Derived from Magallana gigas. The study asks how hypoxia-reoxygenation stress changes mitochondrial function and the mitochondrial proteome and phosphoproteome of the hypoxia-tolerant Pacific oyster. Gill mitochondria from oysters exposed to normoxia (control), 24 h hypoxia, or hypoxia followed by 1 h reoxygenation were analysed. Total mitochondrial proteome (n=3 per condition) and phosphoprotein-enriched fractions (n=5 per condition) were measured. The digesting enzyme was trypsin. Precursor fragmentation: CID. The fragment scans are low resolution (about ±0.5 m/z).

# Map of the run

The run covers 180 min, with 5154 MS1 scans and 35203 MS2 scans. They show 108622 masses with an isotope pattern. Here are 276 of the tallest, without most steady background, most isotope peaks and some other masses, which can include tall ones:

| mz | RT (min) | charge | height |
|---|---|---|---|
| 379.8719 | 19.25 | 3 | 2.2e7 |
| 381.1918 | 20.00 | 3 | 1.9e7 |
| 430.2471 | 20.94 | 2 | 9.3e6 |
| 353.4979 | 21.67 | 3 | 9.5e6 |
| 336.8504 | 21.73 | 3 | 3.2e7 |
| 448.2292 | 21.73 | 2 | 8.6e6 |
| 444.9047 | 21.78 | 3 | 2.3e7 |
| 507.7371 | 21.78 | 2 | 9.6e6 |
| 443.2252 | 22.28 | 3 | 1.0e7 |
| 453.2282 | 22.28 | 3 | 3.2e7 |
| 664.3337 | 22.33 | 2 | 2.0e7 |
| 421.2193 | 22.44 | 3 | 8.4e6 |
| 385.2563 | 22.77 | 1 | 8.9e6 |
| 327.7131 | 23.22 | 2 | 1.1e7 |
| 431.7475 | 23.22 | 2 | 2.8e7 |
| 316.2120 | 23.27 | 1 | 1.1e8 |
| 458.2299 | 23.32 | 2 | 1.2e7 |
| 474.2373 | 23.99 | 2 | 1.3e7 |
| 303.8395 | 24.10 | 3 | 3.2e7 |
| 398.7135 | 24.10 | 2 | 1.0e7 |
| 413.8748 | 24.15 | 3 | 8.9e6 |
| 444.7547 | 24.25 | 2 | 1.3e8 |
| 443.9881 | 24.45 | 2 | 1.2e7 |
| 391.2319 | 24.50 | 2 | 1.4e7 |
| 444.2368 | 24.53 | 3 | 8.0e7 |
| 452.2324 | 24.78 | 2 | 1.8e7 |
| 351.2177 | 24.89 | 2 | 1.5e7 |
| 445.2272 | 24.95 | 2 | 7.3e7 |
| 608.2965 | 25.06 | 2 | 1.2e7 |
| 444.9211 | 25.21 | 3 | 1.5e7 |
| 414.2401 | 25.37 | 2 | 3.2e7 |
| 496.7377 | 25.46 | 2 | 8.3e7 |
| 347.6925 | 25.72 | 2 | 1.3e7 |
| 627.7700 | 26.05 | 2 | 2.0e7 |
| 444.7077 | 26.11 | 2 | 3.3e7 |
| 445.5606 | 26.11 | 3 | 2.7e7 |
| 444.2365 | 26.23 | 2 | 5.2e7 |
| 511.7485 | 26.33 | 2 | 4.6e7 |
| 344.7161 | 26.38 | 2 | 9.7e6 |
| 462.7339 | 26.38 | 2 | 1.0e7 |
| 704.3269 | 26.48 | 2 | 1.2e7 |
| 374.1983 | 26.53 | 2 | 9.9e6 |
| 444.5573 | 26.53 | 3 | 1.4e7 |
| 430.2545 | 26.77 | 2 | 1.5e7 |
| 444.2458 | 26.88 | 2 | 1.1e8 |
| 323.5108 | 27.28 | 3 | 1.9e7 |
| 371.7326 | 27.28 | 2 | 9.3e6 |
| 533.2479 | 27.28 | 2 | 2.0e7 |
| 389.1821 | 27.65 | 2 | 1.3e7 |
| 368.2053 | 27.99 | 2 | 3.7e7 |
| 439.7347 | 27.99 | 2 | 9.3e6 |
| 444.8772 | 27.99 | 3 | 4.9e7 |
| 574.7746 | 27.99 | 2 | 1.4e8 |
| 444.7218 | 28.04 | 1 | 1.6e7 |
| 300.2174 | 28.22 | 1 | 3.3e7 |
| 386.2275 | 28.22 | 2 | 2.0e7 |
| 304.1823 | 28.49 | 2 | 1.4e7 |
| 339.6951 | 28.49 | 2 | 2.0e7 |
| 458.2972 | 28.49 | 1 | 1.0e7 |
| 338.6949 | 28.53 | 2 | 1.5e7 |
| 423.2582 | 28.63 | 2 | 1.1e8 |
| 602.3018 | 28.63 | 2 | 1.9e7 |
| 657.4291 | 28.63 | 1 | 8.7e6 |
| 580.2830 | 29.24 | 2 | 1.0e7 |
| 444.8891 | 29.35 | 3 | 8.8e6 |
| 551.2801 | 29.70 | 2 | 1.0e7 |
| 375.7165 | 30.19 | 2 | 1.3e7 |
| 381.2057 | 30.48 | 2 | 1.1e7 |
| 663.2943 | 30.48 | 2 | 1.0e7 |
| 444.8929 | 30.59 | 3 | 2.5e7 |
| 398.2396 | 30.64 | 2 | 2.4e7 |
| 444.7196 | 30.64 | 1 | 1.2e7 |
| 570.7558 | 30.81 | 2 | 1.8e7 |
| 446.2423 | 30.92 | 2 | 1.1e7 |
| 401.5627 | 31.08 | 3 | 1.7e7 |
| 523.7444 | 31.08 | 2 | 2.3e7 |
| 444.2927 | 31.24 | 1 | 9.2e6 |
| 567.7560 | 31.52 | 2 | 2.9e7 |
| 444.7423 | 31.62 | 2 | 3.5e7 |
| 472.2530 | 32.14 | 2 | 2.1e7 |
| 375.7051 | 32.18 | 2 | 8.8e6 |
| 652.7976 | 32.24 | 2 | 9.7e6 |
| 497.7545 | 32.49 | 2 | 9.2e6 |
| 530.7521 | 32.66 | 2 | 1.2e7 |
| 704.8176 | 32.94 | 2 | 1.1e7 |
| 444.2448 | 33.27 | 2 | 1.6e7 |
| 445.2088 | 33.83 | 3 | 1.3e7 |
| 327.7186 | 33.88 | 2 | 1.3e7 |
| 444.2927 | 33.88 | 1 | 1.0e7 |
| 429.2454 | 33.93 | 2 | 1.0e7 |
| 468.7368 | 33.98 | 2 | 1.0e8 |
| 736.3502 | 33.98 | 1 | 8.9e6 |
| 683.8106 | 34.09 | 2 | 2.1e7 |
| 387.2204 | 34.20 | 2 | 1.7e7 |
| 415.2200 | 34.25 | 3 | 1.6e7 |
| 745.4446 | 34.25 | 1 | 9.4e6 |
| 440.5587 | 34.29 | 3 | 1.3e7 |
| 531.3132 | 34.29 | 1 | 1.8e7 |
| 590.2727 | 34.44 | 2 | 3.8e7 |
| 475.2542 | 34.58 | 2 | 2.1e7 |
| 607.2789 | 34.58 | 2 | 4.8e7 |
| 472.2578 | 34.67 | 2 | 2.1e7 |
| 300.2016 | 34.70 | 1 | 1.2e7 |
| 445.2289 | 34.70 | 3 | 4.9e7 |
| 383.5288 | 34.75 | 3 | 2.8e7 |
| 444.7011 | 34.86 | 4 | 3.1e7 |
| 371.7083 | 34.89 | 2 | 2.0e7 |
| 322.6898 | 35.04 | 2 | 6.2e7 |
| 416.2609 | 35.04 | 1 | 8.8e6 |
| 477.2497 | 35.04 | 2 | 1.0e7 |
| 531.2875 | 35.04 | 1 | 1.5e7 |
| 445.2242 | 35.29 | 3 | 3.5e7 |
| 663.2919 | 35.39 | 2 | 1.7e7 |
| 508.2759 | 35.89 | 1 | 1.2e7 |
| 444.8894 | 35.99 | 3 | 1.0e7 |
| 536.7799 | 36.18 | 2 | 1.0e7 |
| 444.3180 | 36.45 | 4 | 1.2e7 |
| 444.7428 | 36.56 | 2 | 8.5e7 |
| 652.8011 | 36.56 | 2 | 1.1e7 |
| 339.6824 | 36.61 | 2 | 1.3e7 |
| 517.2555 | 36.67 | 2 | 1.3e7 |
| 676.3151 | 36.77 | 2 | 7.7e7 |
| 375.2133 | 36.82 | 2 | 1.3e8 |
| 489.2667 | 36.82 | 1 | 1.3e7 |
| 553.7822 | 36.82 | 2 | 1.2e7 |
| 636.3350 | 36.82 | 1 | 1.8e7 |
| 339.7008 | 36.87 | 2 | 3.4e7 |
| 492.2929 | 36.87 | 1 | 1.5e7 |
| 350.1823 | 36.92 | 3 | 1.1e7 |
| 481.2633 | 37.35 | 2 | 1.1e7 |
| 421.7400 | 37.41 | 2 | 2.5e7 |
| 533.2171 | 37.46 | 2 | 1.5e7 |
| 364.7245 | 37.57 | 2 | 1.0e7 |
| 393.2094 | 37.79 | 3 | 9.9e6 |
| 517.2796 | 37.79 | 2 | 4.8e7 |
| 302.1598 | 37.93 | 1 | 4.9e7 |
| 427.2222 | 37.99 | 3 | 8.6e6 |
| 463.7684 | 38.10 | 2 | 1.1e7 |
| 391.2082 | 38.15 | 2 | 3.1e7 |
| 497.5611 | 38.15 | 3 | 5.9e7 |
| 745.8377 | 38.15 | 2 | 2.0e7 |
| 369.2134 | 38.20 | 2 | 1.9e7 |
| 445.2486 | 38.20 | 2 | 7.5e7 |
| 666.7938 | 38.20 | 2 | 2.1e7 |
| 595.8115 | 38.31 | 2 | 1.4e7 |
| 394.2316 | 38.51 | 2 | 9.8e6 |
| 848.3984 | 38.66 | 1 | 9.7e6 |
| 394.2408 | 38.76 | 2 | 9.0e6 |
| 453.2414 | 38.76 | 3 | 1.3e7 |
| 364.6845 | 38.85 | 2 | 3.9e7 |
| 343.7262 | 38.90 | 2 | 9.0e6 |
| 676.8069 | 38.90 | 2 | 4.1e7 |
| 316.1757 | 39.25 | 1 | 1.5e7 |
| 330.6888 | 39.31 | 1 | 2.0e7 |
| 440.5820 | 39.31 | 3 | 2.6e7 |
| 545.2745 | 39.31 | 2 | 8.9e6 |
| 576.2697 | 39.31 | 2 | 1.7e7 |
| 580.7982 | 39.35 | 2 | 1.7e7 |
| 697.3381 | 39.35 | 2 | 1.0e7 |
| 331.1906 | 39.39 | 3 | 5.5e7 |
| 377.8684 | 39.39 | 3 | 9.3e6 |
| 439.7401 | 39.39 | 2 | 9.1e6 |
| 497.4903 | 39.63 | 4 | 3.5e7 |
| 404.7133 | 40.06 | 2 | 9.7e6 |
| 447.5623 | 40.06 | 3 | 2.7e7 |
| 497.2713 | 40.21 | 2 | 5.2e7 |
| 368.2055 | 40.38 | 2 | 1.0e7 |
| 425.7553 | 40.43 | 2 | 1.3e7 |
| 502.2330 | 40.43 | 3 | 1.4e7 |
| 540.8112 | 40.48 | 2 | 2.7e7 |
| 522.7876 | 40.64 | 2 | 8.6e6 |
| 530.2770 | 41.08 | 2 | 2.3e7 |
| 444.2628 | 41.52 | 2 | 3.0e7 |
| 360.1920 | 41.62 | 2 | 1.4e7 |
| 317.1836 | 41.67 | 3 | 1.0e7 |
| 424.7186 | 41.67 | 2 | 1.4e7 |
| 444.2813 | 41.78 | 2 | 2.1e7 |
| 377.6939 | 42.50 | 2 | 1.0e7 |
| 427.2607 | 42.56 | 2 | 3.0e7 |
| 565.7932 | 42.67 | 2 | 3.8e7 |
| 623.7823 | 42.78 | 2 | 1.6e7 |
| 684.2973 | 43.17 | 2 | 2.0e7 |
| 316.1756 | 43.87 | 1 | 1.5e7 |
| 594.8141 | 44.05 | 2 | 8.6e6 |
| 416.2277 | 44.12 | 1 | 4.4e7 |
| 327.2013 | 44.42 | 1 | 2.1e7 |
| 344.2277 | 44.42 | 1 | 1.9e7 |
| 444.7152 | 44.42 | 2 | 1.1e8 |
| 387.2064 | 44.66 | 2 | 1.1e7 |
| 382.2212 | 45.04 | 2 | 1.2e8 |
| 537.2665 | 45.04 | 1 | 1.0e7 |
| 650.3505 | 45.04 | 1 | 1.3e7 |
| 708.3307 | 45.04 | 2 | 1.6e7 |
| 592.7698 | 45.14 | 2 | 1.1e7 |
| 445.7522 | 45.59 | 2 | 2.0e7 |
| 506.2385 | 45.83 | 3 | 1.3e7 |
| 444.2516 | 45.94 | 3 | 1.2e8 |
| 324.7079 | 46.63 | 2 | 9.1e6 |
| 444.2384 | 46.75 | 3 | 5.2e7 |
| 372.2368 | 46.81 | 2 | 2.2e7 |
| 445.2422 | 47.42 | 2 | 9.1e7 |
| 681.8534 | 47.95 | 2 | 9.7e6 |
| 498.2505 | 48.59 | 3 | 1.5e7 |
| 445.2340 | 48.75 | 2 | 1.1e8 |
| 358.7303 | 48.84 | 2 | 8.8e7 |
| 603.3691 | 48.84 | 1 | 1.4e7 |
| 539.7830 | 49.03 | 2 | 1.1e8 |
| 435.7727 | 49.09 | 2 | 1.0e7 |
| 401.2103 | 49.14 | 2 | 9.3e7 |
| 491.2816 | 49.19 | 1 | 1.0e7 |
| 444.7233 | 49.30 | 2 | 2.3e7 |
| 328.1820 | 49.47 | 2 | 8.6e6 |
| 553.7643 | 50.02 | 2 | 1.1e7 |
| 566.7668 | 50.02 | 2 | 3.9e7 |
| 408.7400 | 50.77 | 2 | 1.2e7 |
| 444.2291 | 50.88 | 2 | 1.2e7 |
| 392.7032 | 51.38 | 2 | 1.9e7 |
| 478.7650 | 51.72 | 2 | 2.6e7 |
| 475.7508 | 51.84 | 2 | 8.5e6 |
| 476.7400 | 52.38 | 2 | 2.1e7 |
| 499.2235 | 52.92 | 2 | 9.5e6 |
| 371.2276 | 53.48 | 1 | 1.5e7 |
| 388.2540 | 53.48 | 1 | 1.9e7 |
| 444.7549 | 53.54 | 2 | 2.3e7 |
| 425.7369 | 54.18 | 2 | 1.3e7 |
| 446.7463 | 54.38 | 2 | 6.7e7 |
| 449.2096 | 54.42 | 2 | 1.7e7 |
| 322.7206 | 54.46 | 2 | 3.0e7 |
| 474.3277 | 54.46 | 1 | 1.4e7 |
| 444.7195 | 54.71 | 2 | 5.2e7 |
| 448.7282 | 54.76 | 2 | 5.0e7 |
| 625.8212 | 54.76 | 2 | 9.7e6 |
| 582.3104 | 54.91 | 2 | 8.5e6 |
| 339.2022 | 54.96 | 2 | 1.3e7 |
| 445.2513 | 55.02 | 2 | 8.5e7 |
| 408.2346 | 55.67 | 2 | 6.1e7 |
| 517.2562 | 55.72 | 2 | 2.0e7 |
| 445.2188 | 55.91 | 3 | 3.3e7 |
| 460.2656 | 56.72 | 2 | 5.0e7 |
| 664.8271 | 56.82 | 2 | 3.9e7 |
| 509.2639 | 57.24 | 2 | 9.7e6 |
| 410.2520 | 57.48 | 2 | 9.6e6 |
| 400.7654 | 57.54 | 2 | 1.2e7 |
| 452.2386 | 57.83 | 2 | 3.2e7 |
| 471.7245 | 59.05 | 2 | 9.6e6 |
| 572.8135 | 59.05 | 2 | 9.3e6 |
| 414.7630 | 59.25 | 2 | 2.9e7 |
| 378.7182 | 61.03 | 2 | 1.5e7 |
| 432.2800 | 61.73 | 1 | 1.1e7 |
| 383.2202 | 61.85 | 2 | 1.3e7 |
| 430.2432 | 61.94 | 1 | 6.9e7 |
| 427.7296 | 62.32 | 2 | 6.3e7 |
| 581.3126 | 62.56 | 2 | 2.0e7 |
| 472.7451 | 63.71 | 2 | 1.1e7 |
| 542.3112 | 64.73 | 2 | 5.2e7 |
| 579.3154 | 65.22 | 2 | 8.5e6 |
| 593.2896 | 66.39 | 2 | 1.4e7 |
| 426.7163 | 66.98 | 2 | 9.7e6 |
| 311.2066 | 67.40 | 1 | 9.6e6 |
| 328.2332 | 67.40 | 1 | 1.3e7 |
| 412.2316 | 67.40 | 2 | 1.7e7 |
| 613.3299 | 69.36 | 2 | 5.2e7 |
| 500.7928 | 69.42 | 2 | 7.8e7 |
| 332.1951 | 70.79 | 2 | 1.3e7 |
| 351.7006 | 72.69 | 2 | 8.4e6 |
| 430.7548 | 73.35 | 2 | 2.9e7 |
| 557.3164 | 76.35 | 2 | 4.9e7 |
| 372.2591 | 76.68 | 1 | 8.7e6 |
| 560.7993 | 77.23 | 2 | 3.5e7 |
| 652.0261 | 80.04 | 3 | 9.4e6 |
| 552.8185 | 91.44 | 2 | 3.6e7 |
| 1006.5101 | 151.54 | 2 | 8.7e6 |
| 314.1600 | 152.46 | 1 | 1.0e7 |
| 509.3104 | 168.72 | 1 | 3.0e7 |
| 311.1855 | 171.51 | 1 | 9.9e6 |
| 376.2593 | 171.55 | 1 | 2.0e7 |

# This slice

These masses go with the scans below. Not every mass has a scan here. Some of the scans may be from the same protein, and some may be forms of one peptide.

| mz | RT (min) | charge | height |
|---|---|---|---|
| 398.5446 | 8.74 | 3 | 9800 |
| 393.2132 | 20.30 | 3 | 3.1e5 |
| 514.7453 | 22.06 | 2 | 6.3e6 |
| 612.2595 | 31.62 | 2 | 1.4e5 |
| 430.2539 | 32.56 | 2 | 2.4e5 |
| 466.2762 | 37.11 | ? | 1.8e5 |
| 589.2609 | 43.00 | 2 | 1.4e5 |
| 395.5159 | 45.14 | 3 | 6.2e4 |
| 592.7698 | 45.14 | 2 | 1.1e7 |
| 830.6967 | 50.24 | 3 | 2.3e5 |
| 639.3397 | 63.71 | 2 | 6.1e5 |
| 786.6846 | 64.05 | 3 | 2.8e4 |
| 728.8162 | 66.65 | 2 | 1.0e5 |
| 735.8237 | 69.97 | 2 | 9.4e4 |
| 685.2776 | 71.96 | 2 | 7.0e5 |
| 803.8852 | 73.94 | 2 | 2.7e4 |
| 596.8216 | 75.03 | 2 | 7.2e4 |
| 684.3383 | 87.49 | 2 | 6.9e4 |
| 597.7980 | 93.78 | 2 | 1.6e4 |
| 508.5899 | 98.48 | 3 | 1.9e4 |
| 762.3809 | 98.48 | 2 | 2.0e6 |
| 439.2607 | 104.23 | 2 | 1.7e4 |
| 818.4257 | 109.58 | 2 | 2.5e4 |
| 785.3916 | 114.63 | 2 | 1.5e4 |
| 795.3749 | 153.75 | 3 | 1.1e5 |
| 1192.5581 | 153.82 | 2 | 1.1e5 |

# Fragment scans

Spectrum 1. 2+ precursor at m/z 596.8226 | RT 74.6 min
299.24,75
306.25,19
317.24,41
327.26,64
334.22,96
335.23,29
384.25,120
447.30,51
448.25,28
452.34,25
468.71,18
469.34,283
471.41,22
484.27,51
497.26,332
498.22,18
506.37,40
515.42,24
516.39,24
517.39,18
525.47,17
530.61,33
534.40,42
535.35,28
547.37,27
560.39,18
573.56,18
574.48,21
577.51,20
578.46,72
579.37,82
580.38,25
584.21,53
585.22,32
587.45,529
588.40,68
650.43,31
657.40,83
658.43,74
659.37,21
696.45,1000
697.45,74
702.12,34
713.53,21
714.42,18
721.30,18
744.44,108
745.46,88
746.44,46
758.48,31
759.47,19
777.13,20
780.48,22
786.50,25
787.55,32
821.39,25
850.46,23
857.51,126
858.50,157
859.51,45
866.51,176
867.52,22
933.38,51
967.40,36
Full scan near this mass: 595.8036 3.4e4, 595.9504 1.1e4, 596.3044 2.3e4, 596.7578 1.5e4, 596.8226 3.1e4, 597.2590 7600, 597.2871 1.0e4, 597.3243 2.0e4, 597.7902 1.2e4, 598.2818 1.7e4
Candidate: YYGIPLNQPK - 0.85 / another sequence or form - 0.15
What each peak is:
mz,ion
299.24,a2+
327.26,b2+
384.25,b3+
469.34,a4+ or y4-NH3+
497.26,b4+
498.22,b4+ M+1
587.45,parent-H2O++
696.45,y6+
697.45,y6+ M+1
821.39,b7+
866.51,y8+
867.52,y8+ M+1

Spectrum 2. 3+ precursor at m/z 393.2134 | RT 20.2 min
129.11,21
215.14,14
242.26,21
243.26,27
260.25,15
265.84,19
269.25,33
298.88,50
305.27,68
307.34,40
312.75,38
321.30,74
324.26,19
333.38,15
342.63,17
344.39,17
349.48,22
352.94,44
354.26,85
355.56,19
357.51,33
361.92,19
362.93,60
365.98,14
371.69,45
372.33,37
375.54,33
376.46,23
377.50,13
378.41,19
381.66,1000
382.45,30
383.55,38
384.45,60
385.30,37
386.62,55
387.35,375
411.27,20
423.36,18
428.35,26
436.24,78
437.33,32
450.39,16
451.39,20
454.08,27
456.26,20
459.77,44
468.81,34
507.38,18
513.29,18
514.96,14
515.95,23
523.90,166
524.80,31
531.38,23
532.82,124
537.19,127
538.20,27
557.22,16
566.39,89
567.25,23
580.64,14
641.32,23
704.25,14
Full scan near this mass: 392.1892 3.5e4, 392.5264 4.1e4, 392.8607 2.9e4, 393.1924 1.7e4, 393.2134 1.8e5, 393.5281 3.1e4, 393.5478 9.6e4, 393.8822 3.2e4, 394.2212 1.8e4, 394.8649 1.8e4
Candidate: IKDVGQTMASK - 0.99
What each peak is:
mz,ion
242.26,b2+
269.25,y5++
305.27,y3+
321.30,b6++
387.35,parent-H2O+++
411.27,y8++
436.24,y4+
456.26,b4+
468.81,y9++
523.90,y10-H2O++
532.82,y10++
537.19,y5+
538.20,y5+ M+1
641.32,b6+

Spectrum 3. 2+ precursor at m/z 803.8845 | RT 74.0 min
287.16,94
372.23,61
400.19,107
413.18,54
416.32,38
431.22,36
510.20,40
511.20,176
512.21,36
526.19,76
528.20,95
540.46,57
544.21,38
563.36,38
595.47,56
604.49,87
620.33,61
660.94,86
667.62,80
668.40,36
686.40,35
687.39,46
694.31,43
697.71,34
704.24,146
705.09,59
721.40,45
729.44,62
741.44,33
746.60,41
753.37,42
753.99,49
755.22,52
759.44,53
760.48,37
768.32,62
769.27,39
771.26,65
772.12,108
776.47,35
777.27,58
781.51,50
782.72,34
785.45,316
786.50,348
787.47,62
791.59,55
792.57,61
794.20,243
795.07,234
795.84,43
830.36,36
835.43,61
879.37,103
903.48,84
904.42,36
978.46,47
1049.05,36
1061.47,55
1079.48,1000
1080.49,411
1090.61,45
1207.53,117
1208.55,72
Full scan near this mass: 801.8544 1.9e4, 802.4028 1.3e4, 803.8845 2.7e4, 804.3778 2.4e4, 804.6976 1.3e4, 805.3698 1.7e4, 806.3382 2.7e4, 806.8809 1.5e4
Candidate: DGNIQPM[+15.9949]GGTGFLQR - 0.99
What each peak is:
mz,ion
287.16,b3+
372.23,a4+
400.19,b4+
416.32,y3+
510.20,b5-H2O+
511.20,b5-NH3+
512.21,b5-NH3+ M+1
528.20,b5+
563.36,y4+
604.49,y11++
620.33,y5+
660.94,y12++
704.24,y6-NH3+
705.09,y6-NH3+ M+1
721.40,y6+
755.22,b7-NH3+
835.43,y8+
1061.47,y10-H2O+
1079.48,y10+
1080.49,y10+ M+1
1207.53,y11+
1208.55,y11+ M+1

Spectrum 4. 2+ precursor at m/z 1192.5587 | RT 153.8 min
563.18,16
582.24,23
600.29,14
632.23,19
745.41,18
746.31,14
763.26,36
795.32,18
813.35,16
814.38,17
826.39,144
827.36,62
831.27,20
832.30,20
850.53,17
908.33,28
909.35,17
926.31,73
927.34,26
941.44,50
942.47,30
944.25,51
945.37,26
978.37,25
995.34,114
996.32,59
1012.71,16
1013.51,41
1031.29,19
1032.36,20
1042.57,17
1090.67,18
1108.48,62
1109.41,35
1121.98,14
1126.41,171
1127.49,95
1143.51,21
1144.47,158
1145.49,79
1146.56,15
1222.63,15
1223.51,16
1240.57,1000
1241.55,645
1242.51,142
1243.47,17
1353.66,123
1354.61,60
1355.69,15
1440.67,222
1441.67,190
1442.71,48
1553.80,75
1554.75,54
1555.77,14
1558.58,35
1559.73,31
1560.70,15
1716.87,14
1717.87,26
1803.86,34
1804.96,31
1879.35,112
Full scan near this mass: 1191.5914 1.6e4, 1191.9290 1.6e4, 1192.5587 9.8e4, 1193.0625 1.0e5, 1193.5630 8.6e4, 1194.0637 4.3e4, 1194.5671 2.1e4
Candidate: SDGSAYSYISLPTTDPFYLMR - 0.99
What each peak is:
mz,ion
563.18,b6-H2O+
582.24,y4+
826.39,y6+
827.36,y6+ M+1
831.27,b8+
926.31,b9-H2O+
941.44,y7+
942.47,y7+ M+1
944.25,b9+
945.37,b9+ M+1
1013.51,b10-H2O+
1126.41,b11-H2O+ or y9-NH3+
1143.51,y9+
1144.47,b11+
1145.49,b11+ M+1
1240.57,y10+
1353.66,y11+
1354.61,y11+ M+1
1440.67,y12+
1441.67,y12+ M+1
1553.80,y13+
1554.75,y13+ M+1
1558.58,b15+
1559.73,b15+ M+1
1803.86,y15+
1804.96,y15+ M+1

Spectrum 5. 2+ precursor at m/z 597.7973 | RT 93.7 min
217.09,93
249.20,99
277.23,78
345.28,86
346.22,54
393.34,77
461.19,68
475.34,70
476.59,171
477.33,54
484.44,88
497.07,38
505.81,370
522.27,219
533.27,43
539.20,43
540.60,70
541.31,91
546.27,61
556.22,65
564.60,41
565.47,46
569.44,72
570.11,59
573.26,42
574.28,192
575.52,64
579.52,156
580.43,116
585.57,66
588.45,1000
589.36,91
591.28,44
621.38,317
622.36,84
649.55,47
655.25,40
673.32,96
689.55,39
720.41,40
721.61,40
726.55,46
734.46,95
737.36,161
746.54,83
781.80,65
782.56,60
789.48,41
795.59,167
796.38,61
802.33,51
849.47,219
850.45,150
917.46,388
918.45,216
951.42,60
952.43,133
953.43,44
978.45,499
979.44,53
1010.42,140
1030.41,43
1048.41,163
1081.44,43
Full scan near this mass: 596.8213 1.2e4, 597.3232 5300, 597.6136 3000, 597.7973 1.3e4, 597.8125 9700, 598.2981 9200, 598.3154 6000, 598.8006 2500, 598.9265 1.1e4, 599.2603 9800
Candidate: SEEDIVEFVK - 0.99
What each peak is:
mz,ion
217.09,b2+
393.34,y3+
461.19,b4+
522.27,y4+
546.27,a5+
556.22,b5-H2O+
574.28,b5+
588.45,parent-H2O++
621.38,y5+
622.36,y5+ M+1
655.25,b6-H2O+
673.32,b6+
734.46,y6+
802.33,b7+
849.47,y7+
850.45,y7+ M+1
978.45,y8+
979.44,y8+ M+1
1030.41,b9-H2O+
1048.41,b9+

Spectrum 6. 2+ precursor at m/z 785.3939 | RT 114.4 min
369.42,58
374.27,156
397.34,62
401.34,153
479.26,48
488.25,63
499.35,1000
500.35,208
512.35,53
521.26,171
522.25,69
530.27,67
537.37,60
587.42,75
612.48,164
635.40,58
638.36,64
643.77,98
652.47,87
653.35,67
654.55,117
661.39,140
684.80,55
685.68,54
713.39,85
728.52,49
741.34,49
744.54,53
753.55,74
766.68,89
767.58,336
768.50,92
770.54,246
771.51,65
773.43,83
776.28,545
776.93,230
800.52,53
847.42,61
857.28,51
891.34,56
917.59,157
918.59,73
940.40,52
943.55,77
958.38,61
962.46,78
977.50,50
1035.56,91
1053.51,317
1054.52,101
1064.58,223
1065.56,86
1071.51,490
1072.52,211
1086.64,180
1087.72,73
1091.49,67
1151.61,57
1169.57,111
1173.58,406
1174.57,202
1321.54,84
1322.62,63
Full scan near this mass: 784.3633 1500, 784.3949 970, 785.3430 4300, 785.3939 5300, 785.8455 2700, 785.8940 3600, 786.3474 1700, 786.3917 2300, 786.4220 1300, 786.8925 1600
Candidate: DFGSVM[+15.9949]FGTLPVQR - 0.90
What each peak is:
mz,ion
488.25,b5-H2O+
499.35,y4+
500.35,y4+ M+1
612.48,y5+
635.40,b6-H2O+
653.35,b6+
654.55,y12++
713.39,y6+
753.55,y7-NH3+
770.54,y7+
771.51,y7+ M+1
776.28,parent-H2O++
800.52,b7+
857.28,b8+
917.59,y8+
918.59,y8+ M+1
940.40,b9-H2O+
958.38,b9+
1053.51,b10-H2O+
1054.52,b10-H2O+ M+1
1064.58,y9+
1065.56,y9+ M+1
1071.51,b10+
1072.52,b10+ M+1
1151.61,b11-NH3+

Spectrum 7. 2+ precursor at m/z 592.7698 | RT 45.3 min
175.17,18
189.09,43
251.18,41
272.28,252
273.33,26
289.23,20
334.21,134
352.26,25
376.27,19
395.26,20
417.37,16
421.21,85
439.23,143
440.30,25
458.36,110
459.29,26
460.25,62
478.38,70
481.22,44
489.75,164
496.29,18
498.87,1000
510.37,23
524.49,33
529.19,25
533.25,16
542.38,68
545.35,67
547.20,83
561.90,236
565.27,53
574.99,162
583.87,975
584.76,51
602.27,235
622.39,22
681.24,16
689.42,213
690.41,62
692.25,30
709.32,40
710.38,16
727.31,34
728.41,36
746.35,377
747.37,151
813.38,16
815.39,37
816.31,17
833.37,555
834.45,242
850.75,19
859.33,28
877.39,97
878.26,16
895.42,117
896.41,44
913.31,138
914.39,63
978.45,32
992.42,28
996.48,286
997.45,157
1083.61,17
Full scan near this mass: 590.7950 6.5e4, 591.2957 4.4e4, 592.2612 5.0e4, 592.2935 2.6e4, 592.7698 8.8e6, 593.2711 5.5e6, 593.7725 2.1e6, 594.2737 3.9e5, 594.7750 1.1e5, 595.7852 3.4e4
Candidate: TSYSGSGSWPR - 0.99
What each peak is:
mz,ion
175.17,y1+
189.09,b2+
272.28,y2+
334.21,b3-H2O+
352.26,b3+
421.21,b4-H2O+
439.23,b4+
458.36,y3+
459.29,y3+ M+1
478.38,b5-H2O+
489.75,y9-H2O++
496.29,b5+
498.87,y9++
542.38,y10++
545.35,y4+
565.27,b6-H2O+
583.87,parent-H2O++
602.27,y5+
622.39,b7-H2O+
689.42,y6+
690.41,y6+ M+1
709.32,b8-H2O+
710.38,b8-H2O+ M+1
727.31,b8+
728.41,y7-H2O+
746.35,y7+
747.37,y7+ M+1
815.39,y8-H2O+
833.37,y8+
834.45,y8+ M+1
895.42,b9-H2O+
896.41,b9-H2O+ M+1
913.31,b9+
914.39,b9+ M+1
978.45,y9-H2O+
992.42,b10-H2O+
996.48,y9+
997.45,y9+ M+1

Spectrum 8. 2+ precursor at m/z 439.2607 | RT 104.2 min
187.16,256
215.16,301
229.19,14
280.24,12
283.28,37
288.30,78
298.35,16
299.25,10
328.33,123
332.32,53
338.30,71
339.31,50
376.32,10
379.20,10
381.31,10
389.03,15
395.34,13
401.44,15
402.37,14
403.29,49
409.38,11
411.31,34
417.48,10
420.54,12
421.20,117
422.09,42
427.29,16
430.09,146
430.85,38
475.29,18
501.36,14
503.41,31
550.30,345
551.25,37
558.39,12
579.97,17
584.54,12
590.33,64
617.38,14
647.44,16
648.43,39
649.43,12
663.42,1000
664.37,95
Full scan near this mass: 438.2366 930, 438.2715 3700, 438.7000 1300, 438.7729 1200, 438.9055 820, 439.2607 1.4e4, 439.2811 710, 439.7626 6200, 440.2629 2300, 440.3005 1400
Candidate: TLIFDLR - 0.99
What each peak is:
mz,ion
187.16,a2+
215.16,b2+
288.30,y2+
328.33,b3+
332.32,y5++
403.29,y3+
430.09,parent-H2O++
550.30,y4+
551.25,y4+ M+1
590.33,b5+
663.42,y5+
664.37,y5+ M+1

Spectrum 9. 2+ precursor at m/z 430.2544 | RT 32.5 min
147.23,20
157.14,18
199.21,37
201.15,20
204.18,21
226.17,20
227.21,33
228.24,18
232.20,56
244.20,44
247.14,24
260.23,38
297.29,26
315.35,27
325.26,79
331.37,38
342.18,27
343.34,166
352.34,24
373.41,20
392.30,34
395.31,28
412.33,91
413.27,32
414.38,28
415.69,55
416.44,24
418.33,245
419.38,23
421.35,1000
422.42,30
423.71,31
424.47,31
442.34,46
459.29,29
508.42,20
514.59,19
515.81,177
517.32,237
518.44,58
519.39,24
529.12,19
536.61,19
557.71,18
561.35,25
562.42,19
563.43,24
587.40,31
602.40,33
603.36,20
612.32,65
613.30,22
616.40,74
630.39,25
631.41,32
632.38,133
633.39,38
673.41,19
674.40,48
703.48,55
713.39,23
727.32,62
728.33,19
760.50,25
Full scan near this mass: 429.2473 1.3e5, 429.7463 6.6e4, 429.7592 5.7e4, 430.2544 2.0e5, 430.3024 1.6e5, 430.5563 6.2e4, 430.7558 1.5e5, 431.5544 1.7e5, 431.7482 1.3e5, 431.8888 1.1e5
Candidate: VGSVVSVGR - 0.99
What each peak is:
mz,ion
226.17,b3-H2O+
232.20,y2+
244.20,b3+
325.26,b4-H2O+
331.37,y3+
343.34,b4+
418.33,y4+
419.38,y4+ M+1
421.35,parent-H2O++
442.34,b5+
517.32,y5+
518.44,y5+ M+1
616.40,y6+
703.48,y7+
760.50,y8+

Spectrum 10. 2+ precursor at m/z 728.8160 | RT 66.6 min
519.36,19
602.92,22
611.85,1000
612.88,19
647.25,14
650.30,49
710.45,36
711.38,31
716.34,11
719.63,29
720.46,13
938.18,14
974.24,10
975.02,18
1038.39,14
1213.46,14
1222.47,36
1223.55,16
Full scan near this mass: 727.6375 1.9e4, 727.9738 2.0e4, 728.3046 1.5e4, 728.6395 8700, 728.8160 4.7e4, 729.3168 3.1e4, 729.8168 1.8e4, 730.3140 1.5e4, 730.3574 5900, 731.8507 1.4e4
Candidate: YAPSC[+57.0215]EVMGSMPK - 0.99
What each peak is:
mz,ion
602.92,y11-H2O++
611.85,y11++
650.30,y6+
719.63,parent-H2O++
1213.46,b11+
1222.47,y11+
1223.55,y11+ M+1

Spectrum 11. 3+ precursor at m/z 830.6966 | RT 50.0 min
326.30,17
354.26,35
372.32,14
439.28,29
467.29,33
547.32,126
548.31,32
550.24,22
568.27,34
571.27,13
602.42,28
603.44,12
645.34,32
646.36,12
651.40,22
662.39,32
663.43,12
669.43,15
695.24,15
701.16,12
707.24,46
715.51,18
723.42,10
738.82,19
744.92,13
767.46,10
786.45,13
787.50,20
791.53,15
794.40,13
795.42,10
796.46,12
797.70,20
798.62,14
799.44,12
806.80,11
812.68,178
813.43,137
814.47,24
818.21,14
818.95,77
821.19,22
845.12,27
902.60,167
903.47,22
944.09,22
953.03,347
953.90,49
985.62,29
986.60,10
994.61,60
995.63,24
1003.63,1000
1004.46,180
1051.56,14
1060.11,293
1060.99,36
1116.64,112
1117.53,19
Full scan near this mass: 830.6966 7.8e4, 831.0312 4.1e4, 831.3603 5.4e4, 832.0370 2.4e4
Candidate: EEIITTDDEDTSNNN[+0.9840]SVSGSHPK - 0.30 / EEIITTDDEDTSN[+0.9840]NNSVSGSHPK - 0.25 / EEIITTDDEDTSNN[+0.9840]NSVSGSHPK - 0.25 / another sequence or form - 0.20
What each peak is (top candidate):
mz,ion
354.26,b3-H2O+
467.29,b4-H2O+
568.27,b5-H2O+
845.12,y16++
902.60,y17++
953.03,y18++
1003.63,y19++
1060.11,y20++
1116.64,y21++

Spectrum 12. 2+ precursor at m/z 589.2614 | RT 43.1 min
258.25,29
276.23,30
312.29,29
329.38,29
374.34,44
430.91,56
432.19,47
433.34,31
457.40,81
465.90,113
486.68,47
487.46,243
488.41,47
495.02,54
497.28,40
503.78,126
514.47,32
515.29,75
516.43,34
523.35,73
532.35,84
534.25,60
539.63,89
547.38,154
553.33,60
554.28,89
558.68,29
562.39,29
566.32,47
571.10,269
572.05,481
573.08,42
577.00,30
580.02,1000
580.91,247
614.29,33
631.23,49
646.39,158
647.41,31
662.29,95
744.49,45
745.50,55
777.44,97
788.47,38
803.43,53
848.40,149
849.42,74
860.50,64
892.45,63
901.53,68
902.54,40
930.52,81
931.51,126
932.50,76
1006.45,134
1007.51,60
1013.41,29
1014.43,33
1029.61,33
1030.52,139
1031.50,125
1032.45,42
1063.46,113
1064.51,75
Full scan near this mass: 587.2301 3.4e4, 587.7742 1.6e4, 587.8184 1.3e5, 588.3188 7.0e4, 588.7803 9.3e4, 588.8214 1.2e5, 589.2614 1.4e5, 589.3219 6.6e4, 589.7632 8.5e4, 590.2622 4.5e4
Candidate: GNNDMVDDAVK - 0.99
What each peak is:
mz,ion
258.25,a3+
432.19,y4+
503.78,y9++
515.29,b5-NH3+
516.43,b5-NH3+ M+1
532.35,b5+
547.38,y5+
580.02,parent-H2O++
614.29,b6-NH3+
631.23,b6+
646.39,y6+
647.41,y6+ M+1
777.44,y7+
892.45,y8+
1006.45,y9+
1007.51,y9+ M+1
1013.41,b10-H2O+
1014.43,b10-NH3+
1031.50,b10+
1032.45,b10+ M+1

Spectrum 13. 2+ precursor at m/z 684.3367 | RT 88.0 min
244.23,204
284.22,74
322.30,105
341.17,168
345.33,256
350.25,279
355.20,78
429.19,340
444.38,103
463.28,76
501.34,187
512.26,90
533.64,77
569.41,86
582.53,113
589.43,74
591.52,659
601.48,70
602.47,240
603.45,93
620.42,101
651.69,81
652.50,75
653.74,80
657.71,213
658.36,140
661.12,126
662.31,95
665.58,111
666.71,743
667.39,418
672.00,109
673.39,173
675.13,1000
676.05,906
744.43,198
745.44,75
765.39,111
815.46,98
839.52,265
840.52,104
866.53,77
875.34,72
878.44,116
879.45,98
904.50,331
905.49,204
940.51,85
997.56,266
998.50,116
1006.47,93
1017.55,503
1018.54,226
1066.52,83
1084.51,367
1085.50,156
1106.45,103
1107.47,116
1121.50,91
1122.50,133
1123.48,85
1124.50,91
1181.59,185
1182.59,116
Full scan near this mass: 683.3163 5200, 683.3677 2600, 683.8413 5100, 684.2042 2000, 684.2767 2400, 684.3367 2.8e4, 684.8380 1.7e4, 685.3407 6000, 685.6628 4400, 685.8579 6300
Candidate: WPSGTYSMITPK - 0.99
What each peak is:
mz,ion
244.23,y2+
284.22,b2+
345.33,y3+
501.34,a5+
589.43,y5+
591.52,y11++
658.36,y6-H2O+
675.13,parent-H2O++
839.52,y7+
840.52,y7+ M+1
940.51,y8+
997.56,y9+
998.50,y9+ M+1
1084.51,y10+
1085.50,y10+ M+1
1106.45,b10-H2O+
1124.50,b10+
1181.59,y11+
1182.59,y11+ M+1

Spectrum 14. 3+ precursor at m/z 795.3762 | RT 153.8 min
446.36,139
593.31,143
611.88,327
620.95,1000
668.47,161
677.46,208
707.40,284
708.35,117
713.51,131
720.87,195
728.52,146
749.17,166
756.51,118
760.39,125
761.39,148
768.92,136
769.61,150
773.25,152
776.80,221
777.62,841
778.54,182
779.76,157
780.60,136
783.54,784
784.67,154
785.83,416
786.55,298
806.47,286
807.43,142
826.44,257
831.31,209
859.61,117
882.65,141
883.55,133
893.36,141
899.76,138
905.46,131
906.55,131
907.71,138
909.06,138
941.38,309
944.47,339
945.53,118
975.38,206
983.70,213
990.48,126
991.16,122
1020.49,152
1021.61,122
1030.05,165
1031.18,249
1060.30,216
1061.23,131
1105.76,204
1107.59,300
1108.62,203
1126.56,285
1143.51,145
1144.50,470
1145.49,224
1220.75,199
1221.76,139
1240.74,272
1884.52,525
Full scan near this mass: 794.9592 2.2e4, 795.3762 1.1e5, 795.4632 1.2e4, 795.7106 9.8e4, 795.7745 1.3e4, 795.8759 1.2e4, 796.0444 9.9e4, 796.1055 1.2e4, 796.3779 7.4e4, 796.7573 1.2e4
Same neutral mass as scan 4, at another charge and at about the same time. Shared peaks include scan 4's b8+, b9+, b11+, y6+, y7+, y9+ and y10+.
Candidate: SDGSAYSYISLPTTDPFYLMR - 0.90
What each peak is:
mz,ion
620.95,y10++
668.47,y11-H2O++ or b7+
677.46,y11++
713.51,b14-H2O++
720.87,y12++
777.62,y13++
826.44,y6+
831.31,b8+
941.38,y7+
944.47,b9+
945.53,b9+ M+1
983.70,b18++
1031.18,b19-H2O++ or b10+
1105.76,b20++
1126.56,y9-NH3+ or b11-H2O+
1143.51,y9+
1144.50,b11+
1145.49,b11+ M+1
1240.74,y10+

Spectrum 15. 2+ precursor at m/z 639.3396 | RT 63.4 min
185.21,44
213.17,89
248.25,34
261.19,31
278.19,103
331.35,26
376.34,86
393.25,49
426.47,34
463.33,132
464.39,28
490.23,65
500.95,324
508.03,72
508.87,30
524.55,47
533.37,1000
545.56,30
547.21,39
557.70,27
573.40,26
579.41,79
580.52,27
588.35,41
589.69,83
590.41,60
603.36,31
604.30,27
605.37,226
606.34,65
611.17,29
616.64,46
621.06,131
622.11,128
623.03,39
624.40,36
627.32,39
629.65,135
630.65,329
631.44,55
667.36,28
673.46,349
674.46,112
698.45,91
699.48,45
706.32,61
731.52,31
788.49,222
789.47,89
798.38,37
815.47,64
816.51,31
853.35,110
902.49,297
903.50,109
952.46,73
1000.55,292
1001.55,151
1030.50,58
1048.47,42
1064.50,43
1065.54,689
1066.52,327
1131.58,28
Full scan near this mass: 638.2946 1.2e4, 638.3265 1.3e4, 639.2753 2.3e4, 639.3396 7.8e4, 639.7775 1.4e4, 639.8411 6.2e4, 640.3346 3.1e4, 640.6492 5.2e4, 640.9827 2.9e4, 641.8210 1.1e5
Candidate: VIYNDPLSQTK - 0.99
What each peak is:
mz,ion
185.21,a2+
213.17,b2+
248.25,y2+
376.34,b3+ or y3+
463.33,y4+
464.39,y4+ M+1
490.23,b4+
533.37,y9++
588.35,b5-NH3+
605.37,b5+
606.34,b5+ M+1
630.65,parent-H2O++
673.46,y6+
674.46,y6+ M+1
788.49,y7+
789.47,y7+ M+1
798.38,b7-NH3+
815.47,b7+
816.51,b7+ M+1
902.49,y8+ or b8+
1030.50,b9+
1048.47,y9-NH3+
1065.54,y9+
1066.52,y9+ M+1
1131.58,b10+

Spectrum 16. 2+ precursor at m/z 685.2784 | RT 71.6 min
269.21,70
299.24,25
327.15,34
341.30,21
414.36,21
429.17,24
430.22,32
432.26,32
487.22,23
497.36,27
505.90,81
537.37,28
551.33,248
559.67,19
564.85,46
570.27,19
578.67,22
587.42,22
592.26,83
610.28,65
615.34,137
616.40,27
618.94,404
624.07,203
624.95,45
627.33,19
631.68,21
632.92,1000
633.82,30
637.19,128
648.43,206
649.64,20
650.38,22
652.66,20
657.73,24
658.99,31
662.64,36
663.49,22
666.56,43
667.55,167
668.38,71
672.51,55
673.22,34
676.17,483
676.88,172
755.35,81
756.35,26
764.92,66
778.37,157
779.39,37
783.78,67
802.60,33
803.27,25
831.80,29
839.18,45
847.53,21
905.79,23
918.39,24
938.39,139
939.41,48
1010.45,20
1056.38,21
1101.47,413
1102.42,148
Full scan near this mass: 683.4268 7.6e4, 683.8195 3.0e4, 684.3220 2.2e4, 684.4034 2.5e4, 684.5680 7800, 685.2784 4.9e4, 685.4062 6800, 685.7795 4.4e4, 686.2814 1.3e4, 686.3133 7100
Candidate: NHSLYYC[+57.0215]YYS - 0.99
What each peak is:
mz,ion
269.21,y2+
432.26,y3+
551.33,b8++
592.26,y4+
615.34,b5+
616.40,b5+ M+1
632.92,b9++
676.17,parent-H2O++
755.35,y5+
756.35,y5+ M+1
778.37,b6+
779.39,b6+ M+1
918.39,y6+
938.39,b7+
939.41,b7+ M+1
1101.47,b8+
1102.42,b8+ M+1

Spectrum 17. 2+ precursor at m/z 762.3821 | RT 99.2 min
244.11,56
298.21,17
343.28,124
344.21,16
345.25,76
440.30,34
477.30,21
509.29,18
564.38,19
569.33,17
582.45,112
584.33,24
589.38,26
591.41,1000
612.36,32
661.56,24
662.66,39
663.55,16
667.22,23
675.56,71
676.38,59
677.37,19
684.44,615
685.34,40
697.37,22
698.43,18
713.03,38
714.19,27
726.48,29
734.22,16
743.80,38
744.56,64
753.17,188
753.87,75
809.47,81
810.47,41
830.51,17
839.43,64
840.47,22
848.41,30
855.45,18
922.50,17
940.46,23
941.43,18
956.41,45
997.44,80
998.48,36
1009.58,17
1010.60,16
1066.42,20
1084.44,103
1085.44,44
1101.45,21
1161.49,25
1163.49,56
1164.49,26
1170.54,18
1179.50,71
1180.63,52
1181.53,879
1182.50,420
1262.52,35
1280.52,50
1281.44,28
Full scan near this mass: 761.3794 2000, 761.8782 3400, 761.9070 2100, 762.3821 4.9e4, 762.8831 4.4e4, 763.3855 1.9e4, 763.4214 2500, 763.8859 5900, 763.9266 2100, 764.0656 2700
Compared with scan 13, this peptide measures about 156.09 Da heavier. Shared peaks include scan 13's y3+, y5+, y7+, y8+, y9+, y10+, y11+ and y11++. Shifted by that mass: scan 13's b10+ to 1280.52 (b12+ here).
Candidate: VGWPSGTYSMITPK - 0.99
What each peak is:
mz,ion
244.11,y2+
343.28,b3+
345.25,y3+
582.45,y11-H2O++
584.33,b6+
589.38,y5+
591.41,y11++
667.22,b7-H2O+
684.44,y12++
753.17,parent-H2O++
839.43,y7+
840.47,y7+ M+1
848.41,b8+
940.46,y8+
941.43,y8+ M+1
997.44,y9+
998.48,y9+ M+1
1066.42,b10+
1084.44,y10+
1085.44,y10+ M+1
1161.49,b11-H2O+
1163.49,y11-H2O+
1179.50,b11+
1180.63,b11+ M+1
1181.53,y11+
1182.50,y11+ M+1
1262.52,b12-H2O+
1280.52,b12+
1281.44,b12+ M+1

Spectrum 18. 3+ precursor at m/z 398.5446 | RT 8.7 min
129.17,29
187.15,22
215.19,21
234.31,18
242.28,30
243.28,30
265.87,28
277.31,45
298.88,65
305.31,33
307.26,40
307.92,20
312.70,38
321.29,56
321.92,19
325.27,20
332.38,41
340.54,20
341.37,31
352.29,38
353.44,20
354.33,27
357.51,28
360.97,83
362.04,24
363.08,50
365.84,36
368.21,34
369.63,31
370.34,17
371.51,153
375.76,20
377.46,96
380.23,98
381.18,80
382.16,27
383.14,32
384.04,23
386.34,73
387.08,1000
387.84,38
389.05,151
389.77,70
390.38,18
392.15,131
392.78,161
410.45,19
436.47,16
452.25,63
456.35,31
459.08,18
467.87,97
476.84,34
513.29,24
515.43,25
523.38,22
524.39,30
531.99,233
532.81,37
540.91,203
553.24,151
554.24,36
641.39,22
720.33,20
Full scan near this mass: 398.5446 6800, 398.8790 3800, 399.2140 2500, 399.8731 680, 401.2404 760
Relative to scan 2, this peptide measures about 15.99 Da heavier. The peaks in common include scan 2's b2+, b4+, b6+ and y3+. Moved by the same mass, divided by the ion's charge: that scan's y4+ to 452.25, y5+ to 553.24, y5++ to 277.31, y9++ to 476.84, y10++ to 540.91.
Candidate: IKDVGQTM[+15.9949]ASK - 0.99
What each peak is:
mz,ion
242.28,b2+
277.31,y5++
305.31,y3+
360.97,y10+++ or y7-H2O++
371.51,b7++
392.78,parent-H2O+++
452.25,y4+
456.35,b4+
467.87,y9-H2O++
476.84,y9++
513.29,b5+
531.99,y10-H2O++
540.91,y10++
553.24,y5+
554.24,y5+ M+1
641.39,b6+

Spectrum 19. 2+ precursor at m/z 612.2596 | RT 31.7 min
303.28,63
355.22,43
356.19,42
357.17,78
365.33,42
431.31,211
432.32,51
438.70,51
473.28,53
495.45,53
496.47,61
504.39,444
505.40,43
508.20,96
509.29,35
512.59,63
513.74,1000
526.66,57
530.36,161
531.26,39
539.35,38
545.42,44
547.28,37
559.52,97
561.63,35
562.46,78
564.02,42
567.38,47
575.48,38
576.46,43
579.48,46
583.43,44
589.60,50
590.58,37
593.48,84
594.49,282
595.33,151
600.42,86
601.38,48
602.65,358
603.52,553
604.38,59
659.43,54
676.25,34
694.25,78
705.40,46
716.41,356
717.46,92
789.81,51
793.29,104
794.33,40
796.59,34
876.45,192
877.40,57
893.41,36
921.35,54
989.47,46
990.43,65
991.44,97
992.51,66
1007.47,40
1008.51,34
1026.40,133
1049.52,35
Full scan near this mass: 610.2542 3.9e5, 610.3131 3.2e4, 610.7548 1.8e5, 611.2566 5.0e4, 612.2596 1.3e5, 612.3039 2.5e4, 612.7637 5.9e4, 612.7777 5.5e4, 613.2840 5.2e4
Candidate: TDMC[+57.0215]GEVQQR - 0.99
What each peak is:
mz,ion
303.28,y2+
431.31,y3+
432.32,y3+ M+1
438.70,y7++
504.39,y8++
508.20,b4+
509.29,b4+ M+1
530.36,y4+
531.26,y4+ M+1
547.28,b5-H2O+
603.52,parent-H2O++
659.43,y5+
676.25,b6-H2O+
694.25,b6+
716.41,y6+
717.46,y6+ M+1
793.29,b7+
794.33,b7+ M+1
876.45,y7+
877.40,y7+ M+1
893.41,a8+
921.35,b8+
989.47,y8-H2O+
990.43,y8-NH3+
1007.47,y8+
1049.52,b9+

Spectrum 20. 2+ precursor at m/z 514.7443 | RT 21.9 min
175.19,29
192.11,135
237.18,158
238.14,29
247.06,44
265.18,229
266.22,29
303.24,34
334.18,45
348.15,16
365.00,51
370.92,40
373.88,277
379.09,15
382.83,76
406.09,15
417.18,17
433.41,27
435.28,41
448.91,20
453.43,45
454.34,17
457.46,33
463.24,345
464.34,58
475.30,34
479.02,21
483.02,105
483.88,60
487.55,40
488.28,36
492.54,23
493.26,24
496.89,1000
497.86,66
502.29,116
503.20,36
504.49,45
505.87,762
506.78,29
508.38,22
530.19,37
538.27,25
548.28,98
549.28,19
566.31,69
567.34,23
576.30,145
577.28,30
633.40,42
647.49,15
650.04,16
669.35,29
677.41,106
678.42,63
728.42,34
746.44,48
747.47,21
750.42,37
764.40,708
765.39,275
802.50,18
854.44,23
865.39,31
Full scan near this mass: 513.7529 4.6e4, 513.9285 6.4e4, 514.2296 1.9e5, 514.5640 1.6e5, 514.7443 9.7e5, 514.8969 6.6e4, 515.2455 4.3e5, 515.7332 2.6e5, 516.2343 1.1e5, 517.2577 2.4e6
Candidate: YTSTIC[+57.0215]QR - 0.99
What each peak is:
mz,ion
175.19,y1+
237.18,a2+
247.06,b2-H2O+
265.18,b2+
303.24,y2+
334.18,b3-H2O+
373.88,y6-H2O++
435.28,b4-H2O+
463.24,y3+
464.34,y3+ M+1
505.87,parent-H2O++
538.27,a5+
548.28,b5-H2O+
566.31,b5+
567.34,b5+ M+1
576.30,y4+
577.28,y4+ M+1
677.41,y5+
746.44,y6-H2O+
764.40,y6+
765.39,y6+ M+1
854.44,b7+
865.39,y7+

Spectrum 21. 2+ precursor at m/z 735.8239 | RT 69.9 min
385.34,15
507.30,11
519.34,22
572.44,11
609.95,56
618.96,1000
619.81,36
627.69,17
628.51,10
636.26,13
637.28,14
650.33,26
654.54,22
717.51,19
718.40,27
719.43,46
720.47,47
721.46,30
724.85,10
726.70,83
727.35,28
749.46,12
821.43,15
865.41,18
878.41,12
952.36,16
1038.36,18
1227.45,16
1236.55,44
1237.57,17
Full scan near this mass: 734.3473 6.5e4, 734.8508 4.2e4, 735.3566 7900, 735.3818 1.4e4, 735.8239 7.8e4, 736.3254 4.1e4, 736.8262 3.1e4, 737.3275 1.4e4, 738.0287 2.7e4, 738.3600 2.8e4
Against scan 10, the neutral mass is about 14.02 Da heavier. Recurring here: scan 10's y6+. Moved by the same mass, divided by the ion's charge: scan 10's y11+ to 1236.55, y11++ to 618.96.
Candidate: YAPSC[+71.0371]EVMGSMPK - 0.70 / another sequence or form - 0.30
What each peak is:
mz,ion
519.34,y5+
609.95,y11-H2O++
618.96,y11++
650.33,y6+
654.54,y12++
726.70,parent-H2O++
821.43,b7+
1236.55,y11+
1237.57,y11+ M+1

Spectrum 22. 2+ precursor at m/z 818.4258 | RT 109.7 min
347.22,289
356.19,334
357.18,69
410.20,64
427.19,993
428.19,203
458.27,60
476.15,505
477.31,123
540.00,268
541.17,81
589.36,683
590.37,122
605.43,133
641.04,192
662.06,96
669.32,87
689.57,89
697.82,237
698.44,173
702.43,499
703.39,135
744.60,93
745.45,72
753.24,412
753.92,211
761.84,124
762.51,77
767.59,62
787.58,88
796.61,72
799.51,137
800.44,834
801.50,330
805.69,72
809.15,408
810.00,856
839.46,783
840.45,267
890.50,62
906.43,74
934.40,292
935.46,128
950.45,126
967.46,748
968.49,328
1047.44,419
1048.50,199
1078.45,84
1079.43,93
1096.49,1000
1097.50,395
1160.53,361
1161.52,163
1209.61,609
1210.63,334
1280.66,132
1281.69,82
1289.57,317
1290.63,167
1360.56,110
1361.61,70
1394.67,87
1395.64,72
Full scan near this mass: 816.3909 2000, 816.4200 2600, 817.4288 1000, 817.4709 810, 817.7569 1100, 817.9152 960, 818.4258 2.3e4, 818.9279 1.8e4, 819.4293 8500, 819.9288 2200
Candidate: [+42.0106]-AQNALEQHLLEATR - 0.99
What each peak is:
mz,ion
347.22,y3+
356.19,b3+
357.18,b3+ M+1
410.20,b4-NH3+
427.19,b4+
428.19,b4+ M+1
458.27,y4-H2O+
476.15,y4+
477.31,y4+ M+1
589.36,y5+
590.37,y5+ M+1
605.43,y10++
641.04,y11++
669.32,b6+
697.82,y12++
702.43,y6+
703.39,y6+ M+1
761.84,y13++
809.15,parent-H2O++
839.46,y7+
840.45,y7+ M+1
906.43,a8+
934.40,b8+
935.46,b8+ M+1
950.45,y8-NH3+
967.46,y8+
968.49,y8+ M+1
1047.44,b9+
1048.50,b9+ M+1
1078.45,y9-H2O+
1079.43,y9-NH3+
1096.49,y9+
1097.50,y9+ M+1
1160.53,b10+
1161.52,b10+ M+1
1209.61,y10+
1210.63,y10+ M+1
1280.66,y11+
1281.69,y11+ M+1
1289.57,b11+
1290.63,b11+ M+1
1360.56,b12+
1361.61,b12+ M+1
1394.67,y12+
1395.64,y12+ M+1

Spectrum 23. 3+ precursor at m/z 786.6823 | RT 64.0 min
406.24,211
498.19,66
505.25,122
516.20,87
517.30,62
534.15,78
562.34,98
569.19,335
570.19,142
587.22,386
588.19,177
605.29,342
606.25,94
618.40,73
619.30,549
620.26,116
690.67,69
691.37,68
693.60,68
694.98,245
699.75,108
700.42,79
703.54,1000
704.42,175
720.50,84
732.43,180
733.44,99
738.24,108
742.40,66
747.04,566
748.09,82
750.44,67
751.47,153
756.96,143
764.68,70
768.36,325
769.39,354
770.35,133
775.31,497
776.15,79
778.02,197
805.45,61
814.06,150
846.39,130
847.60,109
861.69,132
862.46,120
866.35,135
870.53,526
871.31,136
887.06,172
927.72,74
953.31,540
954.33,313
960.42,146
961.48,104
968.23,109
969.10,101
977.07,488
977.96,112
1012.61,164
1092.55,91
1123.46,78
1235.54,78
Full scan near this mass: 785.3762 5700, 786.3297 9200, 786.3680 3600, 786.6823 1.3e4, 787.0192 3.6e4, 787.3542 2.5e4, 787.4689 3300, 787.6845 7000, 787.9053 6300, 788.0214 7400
Candidate: no reliable match

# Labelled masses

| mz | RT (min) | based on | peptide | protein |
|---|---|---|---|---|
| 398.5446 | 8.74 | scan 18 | IKDVGQTM[+15.9949]ASK | Thioredoxin domain-containing protein (A0A8W8KCH7) |
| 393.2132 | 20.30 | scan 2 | IKDVGQTMASK | Thioredoxin domain-containing protein (A0A8W8KCH7) |
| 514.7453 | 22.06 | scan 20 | YTSTIC[+57.0215]QR | a variant or close relative of Apextrin C-terminal domain-containing protein (A0A8W8LM76) |
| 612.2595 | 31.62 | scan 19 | TDMC[+57.0215]GEVQQR | Fibronectin type-III domain-containing protein (A0A8W8MTJ9) |
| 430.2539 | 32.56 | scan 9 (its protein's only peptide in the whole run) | VGSVVSVGR | Phosphate transporter (K1PYM3) (rests on one peptide) |
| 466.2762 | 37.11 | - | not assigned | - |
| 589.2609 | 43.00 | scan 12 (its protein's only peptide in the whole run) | GNNDMVDDAVK | Major facilitator superfamily domain-containing protein 6 (K1PGX1) (rests on one peptide) |
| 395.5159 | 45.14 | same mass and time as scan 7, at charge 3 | TSYSGSGSWPR | Apextrin C-terminal domain-containing protein (A0A8W8LM76) |
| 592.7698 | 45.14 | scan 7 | TSYSGSGSWPR | Apextrin C-terminal domain-containing protein (A0A8W8LM76) |
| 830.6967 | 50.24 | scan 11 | EEIITTDDEDTSNNN[+0.9840]SVSGSHPK (only a guess) | Apextrin C-terminal domain-containing protein (A0A8W8LM76), if the peptide is right |
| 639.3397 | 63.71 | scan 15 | VIYNDPLSQTK | Ig-like domain-containing protein (A0A8W8MCK3) |
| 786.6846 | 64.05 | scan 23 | not assigned | - |
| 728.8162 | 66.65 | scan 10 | YAPSC[+57.0215]EVMGSMPK | Ig-like domain-containing protein (A0A8W8MCK3) |
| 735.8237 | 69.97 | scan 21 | YAPSC[+71.0371]EVMGSMPK (uncertain) | Ig-like domain-containing protein (A0A8W8MCK3), if the peptide is right |
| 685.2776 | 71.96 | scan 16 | NHSLYYC[+57.0215]YYS | Apextrin C-terminal domain-containing protein (A0A8W8LM76) |
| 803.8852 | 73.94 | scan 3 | DGNIQPM[+15.9949]GGTGFLQR | Thioredoxin domain-containing protein (A0A8W8KCH7) |
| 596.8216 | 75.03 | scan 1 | YYGIPLNQPK | Glutathione S-transferase kappa 1 (K1PHM4) |
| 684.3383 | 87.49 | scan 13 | WPSGTYSMITPK | Apextrin C-terminal domain-containing protein (A0A8W8LM76) |
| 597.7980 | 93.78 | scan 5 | SEEDIVEFVK | Thioredoxin domain-containing protein (A0A8W8KCH7) |
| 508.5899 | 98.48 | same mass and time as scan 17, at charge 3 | VGWPSGTYSMITPK | Apextrin C-terminal domain-containing protein (A0A8W8LM76) |
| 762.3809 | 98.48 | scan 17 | VGWPSGTYSMITPK | Apextrin C-terminal domain-containing protein (A0A8W8LM76) |
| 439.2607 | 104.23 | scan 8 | TLIFDLR | Fibronectin type-III domain-containing protein (A0A8W8MTJ9) |
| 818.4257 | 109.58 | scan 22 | [+42.0106]-AQNALEQHLLEATR | Thioredoxin domain-containing protein 9 (K1PVT8) |
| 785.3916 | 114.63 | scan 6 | DFGSVM[+15.9949]FGTLPVQR | Glutathione S-transferase kappa 1 (K1PHM4) |
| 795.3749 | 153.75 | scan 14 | SDGSAYSYISLPTTDPFYLMR | Apextrin C-terminal domain-containing protein (A0A8W8LM76) |
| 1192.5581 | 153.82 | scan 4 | SDGSAYSYISLPTTDPFYLMR | Apextrin C-terminal domain-containing protein (A0A8W8LM76) |

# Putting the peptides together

- Scans 1 and 6: 2 peptides of Glutathione S-transferase kappa 1 (CGI_10012550, K1PHM4, Magallana gigas). These scans cover residues 141-164 of its 340 residues.
- Scans 2, 3, 5 and 18: 3 peptides of Thioredoxin domain-containing protein (A0A8W8KCH7, Magallana gigas). These scans cover residues 112-121, 269-279 and 346-360 of its 443 residues.
- Scans 4, 7, 13, 14, 16, 17 and 20: 6 peptides of Apextrin C-terminal domain-containing protein (A0A8W8LM76, Magallana gigas) or of its close relatives. Scan 11 may belong here too.
- Scans 8 and 19: 2 peptides of Fibronectin type-III domain-containing protein (A0A8W8MTJ9, Magallana gigas). These scans cover residues 84-93 and 182-188 of its 753 residues.
- Scans 10 and 15: 2 peptides of Ig-like domain-containing protein (A0A8W8MCK3, Magallana gigas). These scans cover residues 180-192 and 345-355 of its 396 residues. Scan 21 may belong here too.